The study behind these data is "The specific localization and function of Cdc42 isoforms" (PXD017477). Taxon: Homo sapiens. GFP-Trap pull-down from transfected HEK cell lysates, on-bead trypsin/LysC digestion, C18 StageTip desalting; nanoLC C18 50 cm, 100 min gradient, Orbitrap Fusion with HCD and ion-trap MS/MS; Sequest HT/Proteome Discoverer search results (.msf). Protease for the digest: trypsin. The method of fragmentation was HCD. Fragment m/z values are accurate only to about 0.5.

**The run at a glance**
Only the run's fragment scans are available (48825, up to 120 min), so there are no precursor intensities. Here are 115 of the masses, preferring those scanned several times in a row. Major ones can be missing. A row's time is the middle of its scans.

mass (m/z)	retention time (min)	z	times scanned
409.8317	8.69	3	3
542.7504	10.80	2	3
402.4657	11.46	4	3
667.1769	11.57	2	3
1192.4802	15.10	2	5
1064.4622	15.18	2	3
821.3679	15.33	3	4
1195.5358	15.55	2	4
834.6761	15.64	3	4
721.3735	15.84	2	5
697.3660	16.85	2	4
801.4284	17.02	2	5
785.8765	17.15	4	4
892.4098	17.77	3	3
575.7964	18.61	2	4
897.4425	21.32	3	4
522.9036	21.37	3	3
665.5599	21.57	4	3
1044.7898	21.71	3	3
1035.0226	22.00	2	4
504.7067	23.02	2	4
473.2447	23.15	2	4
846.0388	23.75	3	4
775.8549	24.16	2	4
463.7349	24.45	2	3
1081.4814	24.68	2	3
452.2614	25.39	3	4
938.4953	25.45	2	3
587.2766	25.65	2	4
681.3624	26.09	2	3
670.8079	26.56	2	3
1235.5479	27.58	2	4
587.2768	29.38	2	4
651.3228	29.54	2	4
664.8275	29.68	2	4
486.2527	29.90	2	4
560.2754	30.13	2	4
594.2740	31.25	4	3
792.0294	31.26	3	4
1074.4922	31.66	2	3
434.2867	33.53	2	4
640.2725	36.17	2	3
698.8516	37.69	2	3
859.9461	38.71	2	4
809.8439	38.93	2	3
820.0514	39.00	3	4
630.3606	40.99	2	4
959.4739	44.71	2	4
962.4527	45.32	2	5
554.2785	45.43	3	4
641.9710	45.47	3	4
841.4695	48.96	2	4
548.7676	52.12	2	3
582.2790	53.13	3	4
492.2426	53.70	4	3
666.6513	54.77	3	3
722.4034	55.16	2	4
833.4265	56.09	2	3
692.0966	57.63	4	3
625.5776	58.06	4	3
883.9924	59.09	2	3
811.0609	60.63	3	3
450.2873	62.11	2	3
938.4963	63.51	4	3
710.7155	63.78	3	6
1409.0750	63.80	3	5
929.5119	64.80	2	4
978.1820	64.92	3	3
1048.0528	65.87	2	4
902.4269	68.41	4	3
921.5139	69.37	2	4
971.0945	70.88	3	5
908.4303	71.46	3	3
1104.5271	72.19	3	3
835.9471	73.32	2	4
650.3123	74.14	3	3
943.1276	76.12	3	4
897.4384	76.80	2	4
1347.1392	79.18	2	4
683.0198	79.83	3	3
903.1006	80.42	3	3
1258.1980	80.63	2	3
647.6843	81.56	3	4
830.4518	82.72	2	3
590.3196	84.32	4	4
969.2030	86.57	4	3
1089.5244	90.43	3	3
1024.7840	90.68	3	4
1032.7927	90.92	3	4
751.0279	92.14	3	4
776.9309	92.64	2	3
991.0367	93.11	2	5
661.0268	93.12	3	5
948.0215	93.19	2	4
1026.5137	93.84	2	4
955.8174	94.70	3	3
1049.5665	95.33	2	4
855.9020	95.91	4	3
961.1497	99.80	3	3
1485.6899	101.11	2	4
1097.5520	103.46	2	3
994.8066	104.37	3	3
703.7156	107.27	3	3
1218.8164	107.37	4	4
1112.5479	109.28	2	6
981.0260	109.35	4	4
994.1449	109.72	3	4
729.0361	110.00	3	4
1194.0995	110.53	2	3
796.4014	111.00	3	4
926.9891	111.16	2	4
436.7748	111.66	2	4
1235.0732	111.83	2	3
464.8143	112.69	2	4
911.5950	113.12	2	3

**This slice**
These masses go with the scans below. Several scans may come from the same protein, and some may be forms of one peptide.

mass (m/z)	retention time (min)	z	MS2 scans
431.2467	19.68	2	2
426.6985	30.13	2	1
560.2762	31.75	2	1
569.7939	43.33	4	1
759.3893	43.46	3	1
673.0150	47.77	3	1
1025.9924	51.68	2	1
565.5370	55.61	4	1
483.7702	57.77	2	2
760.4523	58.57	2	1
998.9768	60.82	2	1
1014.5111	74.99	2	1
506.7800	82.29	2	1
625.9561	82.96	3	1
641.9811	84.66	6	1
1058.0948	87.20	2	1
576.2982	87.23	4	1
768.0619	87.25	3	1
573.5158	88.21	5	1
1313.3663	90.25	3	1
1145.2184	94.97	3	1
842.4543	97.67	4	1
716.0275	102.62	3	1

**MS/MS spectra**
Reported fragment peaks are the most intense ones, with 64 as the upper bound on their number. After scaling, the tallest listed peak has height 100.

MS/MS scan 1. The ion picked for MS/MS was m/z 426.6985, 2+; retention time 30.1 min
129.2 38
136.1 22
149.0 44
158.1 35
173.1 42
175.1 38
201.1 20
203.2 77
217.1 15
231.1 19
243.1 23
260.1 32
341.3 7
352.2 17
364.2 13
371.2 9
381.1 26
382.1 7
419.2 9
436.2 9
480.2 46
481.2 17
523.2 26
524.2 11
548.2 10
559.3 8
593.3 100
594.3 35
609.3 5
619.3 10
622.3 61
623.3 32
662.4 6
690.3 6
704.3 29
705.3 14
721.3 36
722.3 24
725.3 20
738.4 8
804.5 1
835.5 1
Interpretation: MQLVCCR, good
Labelled peaks: 158.1: y1-NH3+, 175.1: y1+, 243.1: b2-NH3+, 260.1: b2+, 364.2: y3-NH3+, 381.1: y3+, 382.1: y3+ iso1, 480.2: y4+, 481.2: y4+ iso1, 593.3: y5+, 594.3: y5+ iso1, 704.3: y6-NH3+, 705.3: y6-NH3+ iso1, 721.3: y6+

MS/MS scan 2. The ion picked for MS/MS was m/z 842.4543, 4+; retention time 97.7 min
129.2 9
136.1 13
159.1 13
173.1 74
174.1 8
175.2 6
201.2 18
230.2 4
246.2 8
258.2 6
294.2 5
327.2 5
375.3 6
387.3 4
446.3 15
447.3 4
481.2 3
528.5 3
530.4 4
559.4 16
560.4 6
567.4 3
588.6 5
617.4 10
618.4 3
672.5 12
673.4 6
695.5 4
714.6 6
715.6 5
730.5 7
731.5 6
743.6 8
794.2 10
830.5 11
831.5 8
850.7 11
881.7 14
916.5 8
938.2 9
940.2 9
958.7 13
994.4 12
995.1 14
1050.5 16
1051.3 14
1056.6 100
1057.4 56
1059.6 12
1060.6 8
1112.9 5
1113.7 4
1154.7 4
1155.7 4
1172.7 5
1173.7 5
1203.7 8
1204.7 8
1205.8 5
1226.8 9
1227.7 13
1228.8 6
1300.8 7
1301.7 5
Interpretation: SIGEYDVLRGIFTSEIGTKQITQSALLAEAR, firm
Labelled peaks: 136.1: imm Y, 173.1: a2+, 201.2: b2+, 230.2: a3+, 246.2: y2+, 258.2: b3+, 375.3: y3+, 387.3: b4+, 446.3: y4+, 447.3: y4+ iso1, 530.4: y10++, 559.4: y5+, 560.4: y5+ iso1, 672.5: y6+, 673.4: y6+ iso1, 743.6: y7+, 794.2: y15++, 830.5: y8+, 850.7: y16++, 940.2: y26+++, 958.7: y9+ or y18++, 994.4: y27+++, 1056.6: y29+++, 1059.6: y10+, 1060.6: y10+ iso1, 1172.7: y11+, 1173.7: y11+ iso1, 1203.7: b11+, 1300.8: y12+, 1301.7: y12+ iso1

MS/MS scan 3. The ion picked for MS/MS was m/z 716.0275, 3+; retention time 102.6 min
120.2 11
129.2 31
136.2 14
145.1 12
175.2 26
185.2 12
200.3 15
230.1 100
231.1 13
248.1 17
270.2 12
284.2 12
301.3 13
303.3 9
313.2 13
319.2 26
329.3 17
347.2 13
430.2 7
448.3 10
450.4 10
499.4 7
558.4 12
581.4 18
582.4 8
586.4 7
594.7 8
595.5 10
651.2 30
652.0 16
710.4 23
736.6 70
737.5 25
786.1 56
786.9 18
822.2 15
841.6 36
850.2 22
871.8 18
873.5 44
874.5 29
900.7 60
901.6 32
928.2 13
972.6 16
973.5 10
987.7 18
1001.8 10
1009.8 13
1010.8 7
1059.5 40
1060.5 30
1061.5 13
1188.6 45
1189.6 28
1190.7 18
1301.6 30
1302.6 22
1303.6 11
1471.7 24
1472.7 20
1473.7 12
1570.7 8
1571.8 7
Interpretation: GSCVTQVGLLESVYEMFRK, good
Labelled peaks: 120.2: imm F, 129.2: y1-H2O+, 136.2: imm Y, 145.1: b2+, 230.1: b3-H2O+, 248.1: b3+, 303.3: y2+, 319.2: a4+, 347.2: b4+, 430.2: b5-H2O+, 448.3: b5+, 450.4: y3+, 581.4: y4+, 582.4: y4+ iso1, 594.7: y9++ or y15-H2O+++, 651.2: y10++, 710.4: y5+, 736.6: y12++, 786.1: y13++, 850.2: y14++, 873.5: y6+, 874.5: y6+ iso1, 900.7: y15++, 972.6: y7+, 973.5: y7+ iso1, 1001.8: y17++, 1059.5: y8+, 1060.5: y8+ iso1, 1188.6: y9+, 1189.6: y9+ iso1, 1301.6: y10+, 1302.6: y10+ iso1, 1471.7: y12+, 1472.7: y12+ iso1, 1570.7: y13+, 1571.8: y13+ iso1

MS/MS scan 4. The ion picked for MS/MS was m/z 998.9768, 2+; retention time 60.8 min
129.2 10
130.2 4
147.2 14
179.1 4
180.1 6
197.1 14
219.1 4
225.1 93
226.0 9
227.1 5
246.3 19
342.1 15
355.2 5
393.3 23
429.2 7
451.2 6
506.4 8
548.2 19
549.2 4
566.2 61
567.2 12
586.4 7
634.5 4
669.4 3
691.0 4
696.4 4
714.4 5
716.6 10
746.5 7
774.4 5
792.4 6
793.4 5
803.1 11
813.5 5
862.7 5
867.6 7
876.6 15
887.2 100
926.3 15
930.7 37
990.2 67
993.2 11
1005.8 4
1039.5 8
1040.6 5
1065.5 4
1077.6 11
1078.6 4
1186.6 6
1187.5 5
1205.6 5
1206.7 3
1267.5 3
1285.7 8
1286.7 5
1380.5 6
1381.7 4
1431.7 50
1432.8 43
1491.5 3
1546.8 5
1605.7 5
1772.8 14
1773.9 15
Interpretation: HSPEDPEKYSCFALFVK, good
Labelled peaks: 129.2: y1-H2O+, 147.2: y1+, 197.1: a2+, 225.1: b2+, 246.3: y2+, 393.3: y3+, 451.2: b4+, 506.4: y4+, 548.2: b5-H2O+, 566.2: b5+, 567.2: b5+ iso1, 716.6: y12++, 774.4: b7-H2O+, 792.4: b7+, 803.1: b14++, 876.6: b15++, 887.2: y15++, 926.3: b16++, 930.7: y16++, 990.2: prec-H2O++, 1065.5: b9-H2O+, 1077.6: y9+, 1078.6: y9+ iso1, 1205.6: y10+, 1206.7: y10+ iso1, 1431.7: y12+, 1432.8: y12+ iso1, 1491.5: b13+, 1546.8: y13+, 1772.8: y15+, 1773.9: y15+ iso1

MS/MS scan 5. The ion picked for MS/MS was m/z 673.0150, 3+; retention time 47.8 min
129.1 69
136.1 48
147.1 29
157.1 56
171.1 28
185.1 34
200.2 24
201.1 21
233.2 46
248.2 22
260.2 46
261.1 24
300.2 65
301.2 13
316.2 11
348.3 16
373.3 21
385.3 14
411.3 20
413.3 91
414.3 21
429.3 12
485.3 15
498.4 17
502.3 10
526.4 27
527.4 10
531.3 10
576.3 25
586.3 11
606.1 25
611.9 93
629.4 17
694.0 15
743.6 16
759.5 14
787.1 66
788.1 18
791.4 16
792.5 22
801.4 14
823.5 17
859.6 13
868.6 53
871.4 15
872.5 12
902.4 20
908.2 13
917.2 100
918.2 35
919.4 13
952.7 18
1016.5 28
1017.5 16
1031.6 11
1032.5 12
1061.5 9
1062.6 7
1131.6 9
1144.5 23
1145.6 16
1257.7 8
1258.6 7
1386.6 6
Interpretation: IAPYSVEIKNTCTSVYTK, good
Labelled peaks: 129.1: y1-H2O+, 136.1: imm Y, 147.1: y1+, 157.1: a2+, 185.1: b2+, 248.2: y2+, 316.2: b6++, 411.3: y3+, 611.9: y16+++, 629.4: y11++, 694.0: y12++, 743.6: y13++, 787.1: y14++, 801.4: y7+, 859.6: y15-H2O++, 868.6: y15++, 902.4: y8+, 917.2: y16++, 952.7: y17++, 1016.5: y9+, 1017.5: y9+ iso1, 1144.5: y10+, 1145.6: y10+ iso1, 1257.7: y11+, 1258.6: y11+ iso1, 1386.6: y12+

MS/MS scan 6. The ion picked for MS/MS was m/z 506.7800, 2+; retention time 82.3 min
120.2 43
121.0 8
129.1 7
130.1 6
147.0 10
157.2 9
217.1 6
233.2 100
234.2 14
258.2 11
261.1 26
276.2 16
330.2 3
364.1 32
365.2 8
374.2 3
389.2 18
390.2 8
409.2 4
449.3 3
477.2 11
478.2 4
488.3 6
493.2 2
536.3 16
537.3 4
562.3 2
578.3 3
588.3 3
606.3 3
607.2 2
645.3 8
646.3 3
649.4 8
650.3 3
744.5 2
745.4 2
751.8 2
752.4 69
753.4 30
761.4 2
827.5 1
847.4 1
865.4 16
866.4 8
Interpretation: FLCIFLEK, good
Labelled peaks: 129.1: y1-H2O+, 147.0: y1+, 233.2: a2+, 258.2: y2-H2O+, 261.1: b2+, 276.2: y2+, 364.1: b3+, 365.2: b3+ iso1, 389.2: y3+, 449.3: a4+, 477.2: b4+, 478.2: b4+ iso1, 536.3: y4+, 537.3: y4+ iso1, 606.3: b5-H2O+, 649.4: y5+, 650.3: y5+ iso1, 752.4: y6+, 753.4: y6+ iso1, 865.4: y7+, 866.4: b7+

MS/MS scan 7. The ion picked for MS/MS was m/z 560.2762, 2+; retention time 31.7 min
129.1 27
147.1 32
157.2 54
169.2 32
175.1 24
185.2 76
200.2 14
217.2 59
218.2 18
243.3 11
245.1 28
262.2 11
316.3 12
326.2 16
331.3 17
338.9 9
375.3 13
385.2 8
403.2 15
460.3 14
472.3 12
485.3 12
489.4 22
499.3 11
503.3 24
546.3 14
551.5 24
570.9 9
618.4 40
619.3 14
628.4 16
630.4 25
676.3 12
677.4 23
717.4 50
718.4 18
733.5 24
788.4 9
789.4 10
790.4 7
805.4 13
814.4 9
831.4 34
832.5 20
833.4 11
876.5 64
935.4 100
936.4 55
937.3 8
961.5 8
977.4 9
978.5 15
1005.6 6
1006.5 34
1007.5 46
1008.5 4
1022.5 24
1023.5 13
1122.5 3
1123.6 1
Interpretation: LACDVDQVTR, good
Labelled peaks: 157.2: a2+, 175.1: y1+, 185.2: b2+, 375.3: y3+, 385.2: b4-H2O+, 403.2: b4+, 485.3: y4-H2O+, 503.3: y4+, 551.5: prec-H2O++, 618.4: y5+, 619.3: y5+ iso1, 717.4: y6+, 718.4: y6+ iso1, 814.4: y7-H2O+, 935.4: y8+, 936.4: y8+ iso1, 1006.5: y9+

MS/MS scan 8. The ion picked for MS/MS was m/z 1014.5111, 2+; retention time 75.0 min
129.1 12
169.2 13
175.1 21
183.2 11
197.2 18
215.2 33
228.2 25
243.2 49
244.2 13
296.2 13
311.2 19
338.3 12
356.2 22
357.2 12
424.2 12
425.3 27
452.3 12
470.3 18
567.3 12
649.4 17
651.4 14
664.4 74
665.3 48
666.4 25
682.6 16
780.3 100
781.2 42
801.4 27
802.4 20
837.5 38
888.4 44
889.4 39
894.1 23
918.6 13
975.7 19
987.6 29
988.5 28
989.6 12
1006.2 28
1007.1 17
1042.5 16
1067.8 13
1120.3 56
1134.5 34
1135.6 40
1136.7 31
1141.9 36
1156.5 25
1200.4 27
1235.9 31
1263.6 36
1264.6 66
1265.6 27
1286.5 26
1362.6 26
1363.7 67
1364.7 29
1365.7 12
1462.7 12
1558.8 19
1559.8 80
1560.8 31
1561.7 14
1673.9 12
Interpretation: ELLNPVVEFVSHPSTTCR, good
Labelled peaks: 175.1: y1+, 215.2: a2+, 243.2: b2+, 338.3: b3-H2O+, 356.2: b3+, 452.3: b4-H2O+, 470.3: b4+, 567.3: b5+ or y5+, 649.4: b6-NH3+, 664.4: y6+, 666.4: b6+, 780.3: y14++, 801.4: y7+, 888.4: y8+, 987.6: y9+, 1134.5: y10+, 1263.6: y11+, 1362.6: y12+, 1558.8: y14+

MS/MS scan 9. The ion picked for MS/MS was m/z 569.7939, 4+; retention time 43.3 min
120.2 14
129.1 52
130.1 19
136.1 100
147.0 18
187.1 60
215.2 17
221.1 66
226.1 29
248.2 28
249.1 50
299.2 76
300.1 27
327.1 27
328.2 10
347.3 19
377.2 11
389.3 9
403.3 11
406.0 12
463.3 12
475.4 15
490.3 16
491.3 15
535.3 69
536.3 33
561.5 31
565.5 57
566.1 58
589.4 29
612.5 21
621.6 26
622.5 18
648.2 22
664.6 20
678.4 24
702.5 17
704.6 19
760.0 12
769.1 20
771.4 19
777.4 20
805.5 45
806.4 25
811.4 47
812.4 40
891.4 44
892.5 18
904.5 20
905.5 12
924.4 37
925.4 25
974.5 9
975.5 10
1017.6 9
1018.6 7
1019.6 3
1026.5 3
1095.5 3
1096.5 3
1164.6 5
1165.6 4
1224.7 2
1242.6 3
Interpretation: QHQNTMEDKFIVCLNKVTK, good
Labelled peaks: 120.2: imm F, 129.1: y1-H2O+, 147.0: y1+, 248.2: y2+, 249.1: b2-NH3+, 347.3: y3+, 377.2: b3-NH3+, 389.3: y10+++, 403.3: y7++, 475.4: y4+, 490.3: b4-H2O+, 565.5: prec-H2O++++, 589.4: y5+, 702.5: y6+, 704.6: y12++, 760.0: y13-H2O++, 769.1: y13++, 805.5: y7+, 806.4: y7+ iso1, 904.5: y8+, 905.5: y8+ iso1, 1017.6: y9+, 1018.6: y9+ iso1, 1095.5: b9-NH3+, 1096.5: b9-NH3+ iso1, 1164.6: y10+, 1165.6: y10+ iso1, 1242.6: b10-NH3+

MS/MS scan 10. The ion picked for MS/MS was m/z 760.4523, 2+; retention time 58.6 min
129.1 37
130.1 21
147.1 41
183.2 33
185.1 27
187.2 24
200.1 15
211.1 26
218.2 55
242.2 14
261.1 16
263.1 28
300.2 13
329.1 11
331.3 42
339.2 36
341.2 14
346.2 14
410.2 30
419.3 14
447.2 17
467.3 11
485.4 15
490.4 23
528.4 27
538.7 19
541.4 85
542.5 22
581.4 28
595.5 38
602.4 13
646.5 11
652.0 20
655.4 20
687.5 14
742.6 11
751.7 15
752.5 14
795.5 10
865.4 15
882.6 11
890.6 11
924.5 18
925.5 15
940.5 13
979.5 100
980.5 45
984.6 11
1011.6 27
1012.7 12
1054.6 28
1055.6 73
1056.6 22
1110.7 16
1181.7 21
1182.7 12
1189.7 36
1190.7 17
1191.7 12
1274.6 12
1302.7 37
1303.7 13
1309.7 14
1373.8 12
Interpretation: PLQAVAQRDPIIAK, firm
Labelled peaks: 129.1: y1-H2O+, 147.1: y1+, 183.2: a2+, 200.1: y2-H2O+, 211.1: b2+, 218.2: y2+, 331.3: y3+, 339.2: b3+, 410.2: b4+, 490.4: b9++, 541.4: y5+, 542.5: y5+ iso1, 595.5: b11++, 652.0: b12++, 655.4: y12++, 687.5: b13++, 751.7: prec-H2O++, 940.5: y8+, 979.5: b9+, 980.5: b9+ iso1, 1011.6: y9+, 1012.7: y9+ iso1, 1110.7: y10+, 1181.7: y11+, 1182.7: y11+ iso1, 1189.7: b11+, 1190.7: b11+ iso1, 1302.7: b12+, 1303.7: b12+ iso1, 1309.7: y12+, 1373.8: b13+

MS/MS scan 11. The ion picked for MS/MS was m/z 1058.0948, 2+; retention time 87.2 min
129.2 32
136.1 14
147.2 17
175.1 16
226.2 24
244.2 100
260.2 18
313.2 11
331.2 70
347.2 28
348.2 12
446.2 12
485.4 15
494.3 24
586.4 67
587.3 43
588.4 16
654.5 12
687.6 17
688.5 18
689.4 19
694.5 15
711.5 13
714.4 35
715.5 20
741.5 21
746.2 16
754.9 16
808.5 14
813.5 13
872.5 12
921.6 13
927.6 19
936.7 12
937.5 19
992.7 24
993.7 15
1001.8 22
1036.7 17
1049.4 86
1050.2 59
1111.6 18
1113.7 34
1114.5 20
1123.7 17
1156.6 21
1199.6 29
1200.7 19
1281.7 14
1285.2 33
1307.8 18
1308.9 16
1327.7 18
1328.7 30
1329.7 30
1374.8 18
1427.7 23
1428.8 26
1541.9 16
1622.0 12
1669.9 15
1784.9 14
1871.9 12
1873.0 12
Interpretation: LPSNTLDRLLALNSLYSPK, firm
Labelled peaks: 129.2: y1-H2O+, 136.1: imm Y, 147.2: y1+, 226.2: y2-H2O+, 244.2: y2+, 313.2: y3-H2O+, 331.2: y3+, 485.4: a5+, 494.3: y4+, 654.5: b12++, 694.5: y6+, 711.5: b13++, 741.5: b7+, 808.5: y7+, 921.6: y8+, 936.7: b17++, 1001.8: y18++, 1049.4: prec-H2O++, 1123.7: b10+, 1307.8: b12+, 1308.9: b12+ iso1, 1374.8: y12+, 1622.0: b15+, 1784.9: b16+, 1871.9: b17+, 1873.0: b17+ iso1

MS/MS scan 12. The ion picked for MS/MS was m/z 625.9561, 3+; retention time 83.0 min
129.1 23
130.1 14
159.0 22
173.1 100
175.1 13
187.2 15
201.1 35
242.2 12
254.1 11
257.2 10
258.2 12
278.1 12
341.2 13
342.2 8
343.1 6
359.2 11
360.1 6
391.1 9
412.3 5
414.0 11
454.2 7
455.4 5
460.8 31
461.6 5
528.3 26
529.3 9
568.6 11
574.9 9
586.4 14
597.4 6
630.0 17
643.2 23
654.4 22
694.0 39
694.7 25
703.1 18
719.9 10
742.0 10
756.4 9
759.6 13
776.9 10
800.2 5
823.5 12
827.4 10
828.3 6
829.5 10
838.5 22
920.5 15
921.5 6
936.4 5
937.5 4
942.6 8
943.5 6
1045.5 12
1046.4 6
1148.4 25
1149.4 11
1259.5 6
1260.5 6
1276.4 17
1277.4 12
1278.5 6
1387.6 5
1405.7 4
Interpretation: SLGTIQQCCDAIDHLCR, good
Labelled peaks: 173.1: a2+, 175.1: y1+, 201.1: b2+, 258.2: b3+, 278.1: y2+, 341.2: b4-H2O+, 359.2: b4+, 391.1: y3+, 454.2: b5-H2O+, 528.3: y4+, 529.3: y4+ iso1, 574.9: y10++, 643.2: y5+, 694.0: y12-H2O++, 703.1: y12++, 756.4: y6+, 759.6: y13++, 800.2: b15++, 827.4: y7+, 828.3: y7+ iso1, 829.5: y15-H2O++, 838.5: y15++, 942.6: y8+, 1045.5: y9+, 1046.4: y9+ iso1, 1148.4: y10+, 1149.4: y10+ iso1, 1259.5: y11-NH3+, 1260.5: y11-NH3+ iso1, 1276.4: y11+, 1277.4: y11+ iso1, 1387.6: y12-NH3+

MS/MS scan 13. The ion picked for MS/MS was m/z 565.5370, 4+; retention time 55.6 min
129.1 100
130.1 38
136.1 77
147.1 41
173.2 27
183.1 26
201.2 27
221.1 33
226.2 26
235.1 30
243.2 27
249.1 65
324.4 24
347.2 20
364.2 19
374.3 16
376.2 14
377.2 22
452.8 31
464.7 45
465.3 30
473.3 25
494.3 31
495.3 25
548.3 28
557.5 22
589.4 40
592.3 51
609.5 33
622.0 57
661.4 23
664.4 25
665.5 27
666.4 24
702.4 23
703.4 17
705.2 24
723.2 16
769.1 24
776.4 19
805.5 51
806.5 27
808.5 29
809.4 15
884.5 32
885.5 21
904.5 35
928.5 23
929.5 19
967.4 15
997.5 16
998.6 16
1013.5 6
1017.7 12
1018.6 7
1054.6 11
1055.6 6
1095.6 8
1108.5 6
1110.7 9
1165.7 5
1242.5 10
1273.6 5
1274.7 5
Relative to scan 9, this peptide measures about 17.03 Da lighter. The peaks in common include that scan's y1+, y3+, y5+, y6+, y7+, y8+, y9+ and y13++.
Interpretation: [-17.0265]-QHQNTMEDKFIVCLNKVTK, good
Labelled peaks: 129.1: y1-H2O+, 147.1: y1+, 221.1: a2+, 249.1: b2+, 347.2: y3+, 377.2: b3+, 452.8: y8++ or b11+++, 548.3: b9++, 589.4: y5+, 592.3: b5+, 622.0: b10++, 702.4: y6+, 705.2: b6-H2O+ or b18+++, 723.2: b6+, 769.1: y13++, 805.5: y7+, 806.5: y7+ iso1, 904.5: y8+, 967.4: b8+, 1017.7: y9+, 1018.6: y9+ iso1, 1242.5: b10+

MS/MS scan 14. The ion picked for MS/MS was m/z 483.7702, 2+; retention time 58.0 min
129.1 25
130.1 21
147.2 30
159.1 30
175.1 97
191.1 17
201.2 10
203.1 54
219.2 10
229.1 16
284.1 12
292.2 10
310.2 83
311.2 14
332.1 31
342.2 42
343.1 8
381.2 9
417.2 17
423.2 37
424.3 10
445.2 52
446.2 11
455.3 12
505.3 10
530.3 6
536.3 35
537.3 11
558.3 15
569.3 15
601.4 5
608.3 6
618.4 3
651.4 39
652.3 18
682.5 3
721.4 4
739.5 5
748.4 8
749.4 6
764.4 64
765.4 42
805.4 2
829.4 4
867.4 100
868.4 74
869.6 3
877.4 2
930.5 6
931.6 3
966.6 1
Interpretation: VCLDIIYK, good
Labelled peaks: 129.1: y1-H2O+, 147.2: y1+, 175.1: a2+, 203.1: b2+, 292.2: y2-H2O+, 310.2: y2+, 423.2: y3+, 424.3: y3+ iso1, 536.3: y4+, 537.3: y4+ iso1, 651.4: y5+, 652.3: y5+ iso1, 764.4: y6+, 867.4: y7+

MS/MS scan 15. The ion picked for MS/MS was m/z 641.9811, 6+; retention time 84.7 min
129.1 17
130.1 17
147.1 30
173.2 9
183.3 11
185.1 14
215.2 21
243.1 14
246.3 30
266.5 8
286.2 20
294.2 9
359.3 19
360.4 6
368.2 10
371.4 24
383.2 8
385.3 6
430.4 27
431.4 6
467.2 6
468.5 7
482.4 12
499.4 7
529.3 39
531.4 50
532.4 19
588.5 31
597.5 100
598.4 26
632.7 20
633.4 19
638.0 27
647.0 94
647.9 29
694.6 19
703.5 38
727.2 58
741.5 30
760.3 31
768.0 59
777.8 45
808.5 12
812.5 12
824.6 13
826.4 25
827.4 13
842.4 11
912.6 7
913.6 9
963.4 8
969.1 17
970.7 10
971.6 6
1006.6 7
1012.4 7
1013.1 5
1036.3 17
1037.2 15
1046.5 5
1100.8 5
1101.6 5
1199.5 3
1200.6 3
Interpretation: EQRDPTVHDDVLELEMDELNRHECMAPLTALVK, good
Labelled peaks: 129.1: y1-H2O+, 147.1: y1+, 246.3: y2+, 266.5: y5++, 359.3: y3+, 360.4: y3+ iso1, 371.4: y7++, 430.4: y4+, 431.4: y4+ iso1, 482.4: b8++, 529.3: b4+, 531.4: y5+, 532.4: y5+ iso1, 588.5: y11++, 597.5: b10++, 647.0: b11++, 703.5: b12++, 741.5: y7+, 768.0: b13++, 812.5: y8+, 824.6: b14++, 826.4: b7+, 827.4: b7+ iso1, 963.4: b8+, 969.1: b24+++, 970.7: y17++, 1036.3: y18++ or b26+++, 1046.5: y10+, 1100.8: y19++

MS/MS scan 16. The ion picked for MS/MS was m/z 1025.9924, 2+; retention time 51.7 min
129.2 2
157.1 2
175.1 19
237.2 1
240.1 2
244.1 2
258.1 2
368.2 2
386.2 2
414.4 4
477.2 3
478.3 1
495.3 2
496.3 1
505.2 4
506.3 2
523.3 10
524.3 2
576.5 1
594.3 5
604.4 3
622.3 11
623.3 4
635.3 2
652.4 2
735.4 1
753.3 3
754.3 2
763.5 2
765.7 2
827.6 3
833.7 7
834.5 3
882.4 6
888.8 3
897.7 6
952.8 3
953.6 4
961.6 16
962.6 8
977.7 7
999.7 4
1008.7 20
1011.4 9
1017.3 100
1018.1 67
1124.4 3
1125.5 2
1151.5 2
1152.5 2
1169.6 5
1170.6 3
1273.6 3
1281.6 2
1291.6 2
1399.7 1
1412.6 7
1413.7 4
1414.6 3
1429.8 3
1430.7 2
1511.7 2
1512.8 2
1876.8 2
Interpretation: EQQHVMEELFQSSFRR, firm
Labelled peaks: 157.1: y1-H2O+, 175.1: y1+, 240.1: b2-H2O+, 258.1: b2+, 368.2: b3-H2O+, 386.2: b3+, 478.3: y3+, 505.2: b4-H2O+, 523.3: b4+, 524.3: b4+ iso1, 594.3: a5+, 604.4: b5-H2O+, 622.3: b5+, 623.3: b5+ iso1, 635.3: y5-NH3+, 652.4: y5+, 735.4: b6-H2O+, 753.3: b6+, 754.3: b6+ iso1, 763.5: y6-NH3+, 882.4: b7+, 897.7: y14++, 961.6: y15++, 1011.4: b8+, 1017.3: prec-H2O++, 1124.4: b9+, 1125.5: b9+ iso1, 1152.5: y9-NH3+, 1169.6: y9+, 1170.6: y9+ iso1, 1281.6: y10-NH3+, 1399.7: b11+, 1412.6: y11-NH3+, 1413.7: y11-NH3+ iso1, 1429.8: y11+, 1430.7: y11+ iso1, 1511.7: y12-NH3+, 1512.8: y12-NH3+ iso1, 1876.8: b15+

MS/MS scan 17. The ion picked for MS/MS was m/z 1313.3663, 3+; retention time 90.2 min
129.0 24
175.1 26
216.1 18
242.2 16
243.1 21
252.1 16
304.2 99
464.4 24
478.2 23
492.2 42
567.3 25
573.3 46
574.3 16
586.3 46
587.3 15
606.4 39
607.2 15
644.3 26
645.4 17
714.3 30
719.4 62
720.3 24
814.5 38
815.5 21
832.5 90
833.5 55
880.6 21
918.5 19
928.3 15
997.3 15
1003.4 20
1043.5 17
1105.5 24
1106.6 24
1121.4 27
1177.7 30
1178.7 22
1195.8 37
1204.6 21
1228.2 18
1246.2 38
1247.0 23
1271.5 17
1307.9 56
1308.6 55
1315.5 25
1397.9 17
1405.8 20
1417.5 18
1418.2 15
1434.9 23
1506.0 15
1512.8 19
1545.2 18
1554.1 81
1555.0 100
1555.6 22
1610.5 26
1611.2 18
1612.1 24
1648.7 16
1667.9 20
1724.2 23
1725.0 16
Interpretation: AGLLHNILPSQSTDLHHSVGTELLSLVYKGIAPGDER, firm
Labelled peaks: 129.0: b2+, 175.1: y1+, 242.2: b3+, 304.2: y2+, 492.2: b5+, 573.3: y5+, 574.3: y5+ iso1, 606.4: b6+, 607.2: b6+ iso1, 644.3: y6+, 719.4: b7+, 720.3: b7+ iso1, 814.5: y8+, 832.5: b8+, 833.5: b8+ iso1, 880.6: y16++, 918.5: b17++, 1043.5: y20-H2O++, 1105.5: y10+, 1121.4: y21++, 1195.8: y33+++, 1204.6: y11+, 1246.2: y23++, 1397.9: y26++, 1417.5: b27++, 1554.1: y29++, 1610.5: y30++, 1724.2: y32++

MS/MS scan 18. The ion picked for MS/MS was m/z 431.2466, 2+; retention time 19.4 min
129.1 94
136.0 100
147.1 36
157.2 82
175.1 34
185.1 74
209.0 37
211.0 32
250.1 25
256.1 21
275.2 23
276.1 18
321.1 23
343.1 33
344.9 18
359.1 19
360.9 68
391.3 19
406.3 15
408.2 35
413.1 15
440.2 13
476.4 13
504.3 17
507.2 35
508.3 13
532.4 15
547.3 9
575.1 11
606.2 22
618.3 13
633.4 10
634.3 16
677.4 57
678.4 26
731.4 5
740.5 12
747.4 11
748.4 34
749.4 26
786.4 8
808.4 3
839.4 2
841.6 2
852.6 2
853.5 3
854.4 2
Interpretation: LAAVVSACK, good
Labelled peaks: 129.1: y1-H2O+, 147.1: y1+, 157.2: a2+, 185.1: b2+, 250.1: y2+, 256.1: b3+, 321.1: y3+, 408.2: y4+, 507.2: y5+, 508.3: y5+ iso1, 606.2: y6+, 677.4: y7+, 678.4: y7+ iso1, 731.4: y8-NH3+, 748.4: y8+

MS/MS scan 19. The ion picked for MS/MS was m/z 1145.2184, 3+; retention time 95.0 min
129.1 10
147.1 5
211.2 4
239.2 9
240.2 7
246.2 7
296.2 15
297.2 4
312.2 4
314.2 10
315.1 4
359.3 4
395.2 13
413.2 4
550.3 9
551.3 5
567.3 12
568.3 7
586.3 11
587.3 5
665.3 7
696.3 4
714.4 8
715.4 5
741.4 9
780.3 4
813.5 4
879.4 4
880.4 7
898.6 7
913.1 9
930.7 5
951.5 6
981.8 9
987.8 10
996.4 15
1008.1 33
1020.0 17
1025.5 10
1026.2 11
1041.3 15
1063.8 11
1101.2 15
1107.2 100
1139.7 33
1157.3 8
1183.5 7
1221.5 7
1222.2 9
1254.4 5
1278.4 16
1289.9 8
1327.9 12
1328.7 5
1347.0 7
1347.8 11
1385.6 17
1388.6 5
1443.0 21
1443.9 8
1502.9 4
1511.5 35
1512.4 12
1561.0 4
Against scan 15, the neutral mass is about 413.21 Da lighter. Shared peaks include that scan's y1+, y2+, y3+ and y7+. Shifted by that mass: that scan's b7+ to 413.2 (b4+ here), b8+ to 550.3 (b5+ here).
Interpretation: DPTVHDDVLELEMDELNRHECMAPLTALVK, good
Labelled peaks: 129.1: y1-H2O+, 147.1: y1+, 246.2: y2+, 296.2: b3-H2O+, 314.2: b3+, 359.3: y3+, 395.2: b4-H2O+, 413.2: b4+, 550.3: b5+, 665.3: b6+, 741.4: y7+, 780.3: b7+, 879.4: b8+, 913.1: y16++, 1008.1: y26+++, 1026.2: b27+++, 1063.8: b28+++, 1107.2: y29+++, 1157.3: y20++, 1221.5: y21++, 1278.4: y22++, 1327.9: y23++, 1347.0: b23++, 1385.6: y24++, 1443.0: y25++ or b25-H2O++, 1511.5: y26++, 1561.0: y27++

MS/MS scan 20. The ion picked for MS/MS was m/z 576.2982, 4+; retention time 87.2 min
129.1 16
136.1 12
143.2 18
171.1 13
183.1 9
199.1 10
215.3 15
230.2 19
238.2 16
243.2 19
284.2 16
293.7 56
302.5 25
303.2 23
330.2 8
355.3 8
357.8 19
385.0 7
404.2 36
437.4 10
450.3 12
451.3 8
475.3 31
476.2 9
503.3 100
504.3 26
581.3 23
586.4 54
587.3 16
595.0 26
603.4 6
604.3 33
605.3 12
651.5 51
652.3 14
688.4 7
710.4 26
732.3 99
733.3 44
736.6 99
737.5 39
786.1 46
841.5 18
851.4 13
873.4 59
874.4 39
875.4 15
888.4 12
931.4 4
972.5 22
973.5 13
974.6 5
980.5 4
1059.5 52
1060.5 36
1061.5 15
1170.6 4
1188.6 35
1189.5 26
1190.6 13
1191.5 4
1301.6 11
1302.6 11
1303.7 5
Relative to scan 3, this peptide measures about 156.10 Da heavier. Shared peaks include scan 3's y6+, y7+, y8+, y9+, y10+, y10++, y12++ and y13++. Moved by the same mass: that scan's b3+ to 404.2 (b4+ here), b4+ to 503.3 (b5+ here), b5+ to 604.3 (b6+ here).
Interpretation: RGSCVTQVGLLESVYEMFRK, good
Labelled peaks: 129.1: a1+ or y1-H2O+, 136.1: imm Y, 284.2: b3-NH3+, 303.2: y2+, 404.2: b4+, 437.4: y6++, 450.3: y3+, 475.3: a5+, 503.3: b5+, 504.3: b5+ iso1, 581.3: y4+, 586.4: b6-H2O+, 587.3: b6-H2O+ iso1, 604.3: b6+, 605.3: b6+ iso1, 651.5: y10++, 710.4: y5+, 732.3: b7+, 733.3: b7+ iso1, 736.6: y12++, 786.1: y13++, 873.4: y6+, 874.4: y6+ iso1, 888.4: b9+, 972.5: y7+, 973.5: y7+ iso1, 1059.5: y8+, 1060.5: y8+ iso1, 1170.6: y9-H2O+, 1188.6: y9+, 1189.5: y9+ iso1, 1301.6: y10+, 1302.6: y10+ iso1

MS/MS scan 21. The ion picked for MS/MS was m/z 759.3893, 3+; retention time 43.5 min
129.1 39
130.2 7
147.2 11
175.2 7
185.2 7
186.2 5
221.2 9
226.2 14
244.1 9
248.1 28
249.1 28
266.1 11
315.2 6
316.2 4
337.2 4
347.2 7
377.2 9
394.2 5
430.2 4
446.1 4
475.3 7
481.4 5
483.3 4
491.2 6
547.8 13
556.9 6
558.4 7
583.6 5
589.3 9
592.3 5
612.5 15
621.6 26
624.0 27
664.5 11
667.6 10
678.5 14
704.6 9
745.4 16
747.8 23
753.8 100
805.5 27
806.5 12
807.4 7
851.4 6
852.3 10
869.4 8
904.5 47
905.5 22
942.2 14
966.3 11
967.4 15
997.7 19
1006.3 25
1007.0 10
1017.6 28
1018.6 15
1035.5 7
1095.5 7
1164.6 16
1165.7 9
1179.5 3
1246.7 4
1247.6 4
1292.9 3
Same neutral mass as scan 9, in a different charge state and at about the same time. Recurring here: scan 9's y3+, y4+, y5+, y7+, y8+, y9+, y10+ and y12++.
Interpretation: QHQNTMEDKFIVCLNKVTK, good
Labelled peaks: 129.1: y1-H2O+, 147.2: y1+, 248.1: y2+, 266.1: b2+, 347.2: y3+, 377.2: b3-NH3+, 394.2: b3+, 475.3: y4+, 491.2: b4-NH3+, 547.8: b9-H2O++, 589.3: y5+, 592.3: b5-NH3+, 704.6: y12++, 753.8: prec-H2O+++, 805.5: y7+, 806.5: y7+ iso1, 851.4: b7-H2O+, 852.3: b7-NH3+, 869.4: b7+, 904.5: y8+, 905.5: y8+ iso1, 942.2: y16++, 966.3: b8-H2O+, 967.4: b8-NH3+, 1006.3: y17++ or b17-H2O++, 1017.6: y9+, 1018.6: y9+ iso1, 1095.5: b9-NH3+, 1164.6: y10+, 1165.7: y10+ iso1, 1292.9: y11+

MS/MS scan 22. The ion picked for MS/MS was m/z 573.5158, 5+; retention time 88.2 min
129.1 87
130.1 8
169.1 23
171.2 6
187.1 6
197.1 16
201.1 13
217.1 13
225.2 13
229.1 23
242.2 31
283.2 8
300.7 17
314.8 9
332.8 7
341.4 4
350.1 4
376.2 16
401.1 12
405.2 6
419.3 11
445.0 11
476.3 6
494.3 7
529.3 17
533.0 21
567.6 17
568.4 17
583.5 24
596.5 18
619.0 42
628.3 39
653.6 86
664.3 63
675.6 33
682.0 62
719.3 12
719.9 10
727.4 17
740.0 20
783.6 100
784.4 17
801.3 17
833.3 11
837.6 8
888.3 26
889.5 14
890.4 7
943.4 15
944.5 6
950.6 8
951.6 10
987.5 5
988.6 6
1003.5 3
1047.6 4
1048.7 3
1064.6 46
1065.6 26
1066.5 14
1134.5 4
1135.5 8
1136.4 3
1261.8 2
Compared with scan 8, this peptide measures about 835.53 Da heavier. The peaks in common include scan 8's y6+, y7+, y8+, y9+ and y10+.
Interpretation: LKPVELRELLNPVVEFVSHPSTTCR, good
Labelled peaks: 225.2: b2-NH3+, 242.2: b2+, 332.8: y6++, 401.1: y7++, 445.0: y8++, 494.3: y9++, 596.5: b10++, 653.6: b11++, 664.3: y6+, 682.0: y12++, 801.3: y7+, 888.3: y8+, 889.5: y8+ iso1, 987.5: y9+, 988.6: b17++, 1134.5: y10+

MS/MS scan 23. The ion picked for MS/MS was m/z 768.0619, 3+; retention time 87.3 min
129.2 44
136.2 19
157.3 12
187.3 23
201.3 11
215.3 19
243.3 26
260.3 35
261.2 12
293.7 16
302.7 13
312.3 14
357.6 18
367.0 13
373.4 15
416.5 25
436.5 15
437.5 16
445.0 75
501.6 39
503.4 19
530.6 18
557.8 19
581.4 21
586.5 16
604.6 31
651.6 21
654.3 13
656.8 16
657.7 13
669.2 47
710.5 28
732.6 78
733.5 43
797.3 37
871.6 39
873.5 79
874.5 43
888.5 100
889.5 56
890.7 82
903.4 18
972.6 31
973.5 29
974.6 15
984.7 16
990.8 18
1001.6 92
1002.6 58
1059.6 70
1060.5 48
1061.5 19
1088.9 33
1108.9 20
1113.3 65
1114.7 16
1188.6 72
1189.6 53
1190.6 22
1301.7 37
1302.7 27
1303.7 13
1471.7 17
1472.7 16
The same neutral mass as scan 20, at another charge and at about the same time. The peaks in common include that scan's y5+, y6+, y6++, y7+, y8+, y9+, y10+ and y10++.
Interpretation: RGSCVTQVGLLESVYEMFRK, good
Labelled peaks: 129.2: a1+ or y1-H2O+, 136.2: imm Y, 302.7: b6++, 367.0: b7++, 416.5: b8++, 437.5: y6++, 445.0: b9++, 501.6: b10++, 503.4: b5+, 530.6: y8++, 557.8: b11++, 581.4: y4+, 651.6: y10++, 710.5: y5+, 797.3: b15++, 873.5: y6+, 874.5: y6+ iso1, 888.5: b9+, 889.5: b9+ iso1, 972.6: y7+, 1001.6: b10+ or y17++, 1059.6: y8+, 1060.5: y8+ iso1, 1114.7: b11+, 1188.6: y9+, 1189.6: y9+ iso1, 1301.7: y10+, 1302.7: y10+ iso1, 1471.7: y12+, 1472.7: y12+ iso1

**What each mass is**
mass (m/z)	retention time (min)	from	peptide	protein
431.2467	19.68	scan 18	LAAVVSACK	PRKDC
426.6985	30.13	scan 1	MQLVCCR	PRKDC
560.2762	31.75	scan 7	LACDVDQVTR	PRKDC
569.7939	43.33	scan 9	QHQNTMEDKFIVCLNKVTK	PRKDC
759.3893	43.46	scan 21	QHQNTMEDKFIVCLNKVTK	PRKDC
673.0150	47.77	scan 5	IAPYSVEIKNTCTSVYTK	PRKDC
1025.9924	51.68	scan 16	EQQHVMEELFQSSFRR	PRKDC
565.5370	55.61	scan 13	[-17.0265]-QHQNTMEDKFIVCLNKVTK	PRKDC
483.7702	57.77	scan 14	VCLDIIYK	PRKDC
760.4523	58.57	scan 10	PLQAVAQRDPIIAK	PRKDC
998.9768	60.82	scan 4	HSPEDPEKYSCFALFVK	PRKDC
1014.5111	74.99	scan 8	ELLNPVVEFVSHPSTTCR	PRKDC
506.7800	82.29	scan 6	FLCIFLEK	PRKDC
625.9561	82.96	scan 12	SLGTIQQCCDAIDHLCR	PRKDC
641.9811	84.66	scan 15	EQRDPTVHDDVLELEMDELNRHECMAPLTALVK	PRKDC
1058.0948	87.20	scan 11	LPSNTLDRLLALNSLYSPK	PRKDC
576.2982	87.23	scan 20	RGSCVTQVGLLESVYEMFRK	PRKDC
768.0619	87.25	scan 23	RGSCVTQVGLLESVYEMFRK	PRKDC
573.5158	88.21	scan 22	LKPVELRELLNPVVEFVSHPSTTCR	PRKDC
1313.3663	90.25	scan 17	AGLLHNILPSQSTDLHHSVGTELLSLVYKGIAPGDER	PRKDC
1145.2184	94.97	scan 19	DPTVHDDVLELEMDELNRHECMAPLTALVK	PRKDC
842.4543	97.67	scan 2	SIGEYDVLRGIFTSEIGTKQITQSALLAEAR	PRKDC
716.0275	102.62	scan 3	GSCVTQVGLLESVYEMFRK	PRKDC

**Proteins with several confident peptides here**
- Scans 1, 2, 3, 4, 5, 6, 7, 8, 9, 10, 11, 12, 13, 14, 15, 16, 17, 18, 19, 20, 21, 22 and 23: 20 peptides of DNA-dependent protein kinase catalytic subunit (PRKDC, P78527). These scans cover residues 88-95, 100-117, 453-459, 693-709, 972-981, 1120-1136, 1448-1456, 1461-1497, 1769-1784, 1788-1807, 2070-2102, 2351-2369, 2434-2441, 2446-2470, 2531-2549, 2793-2806 and 2932-2962 of its 4128 residues.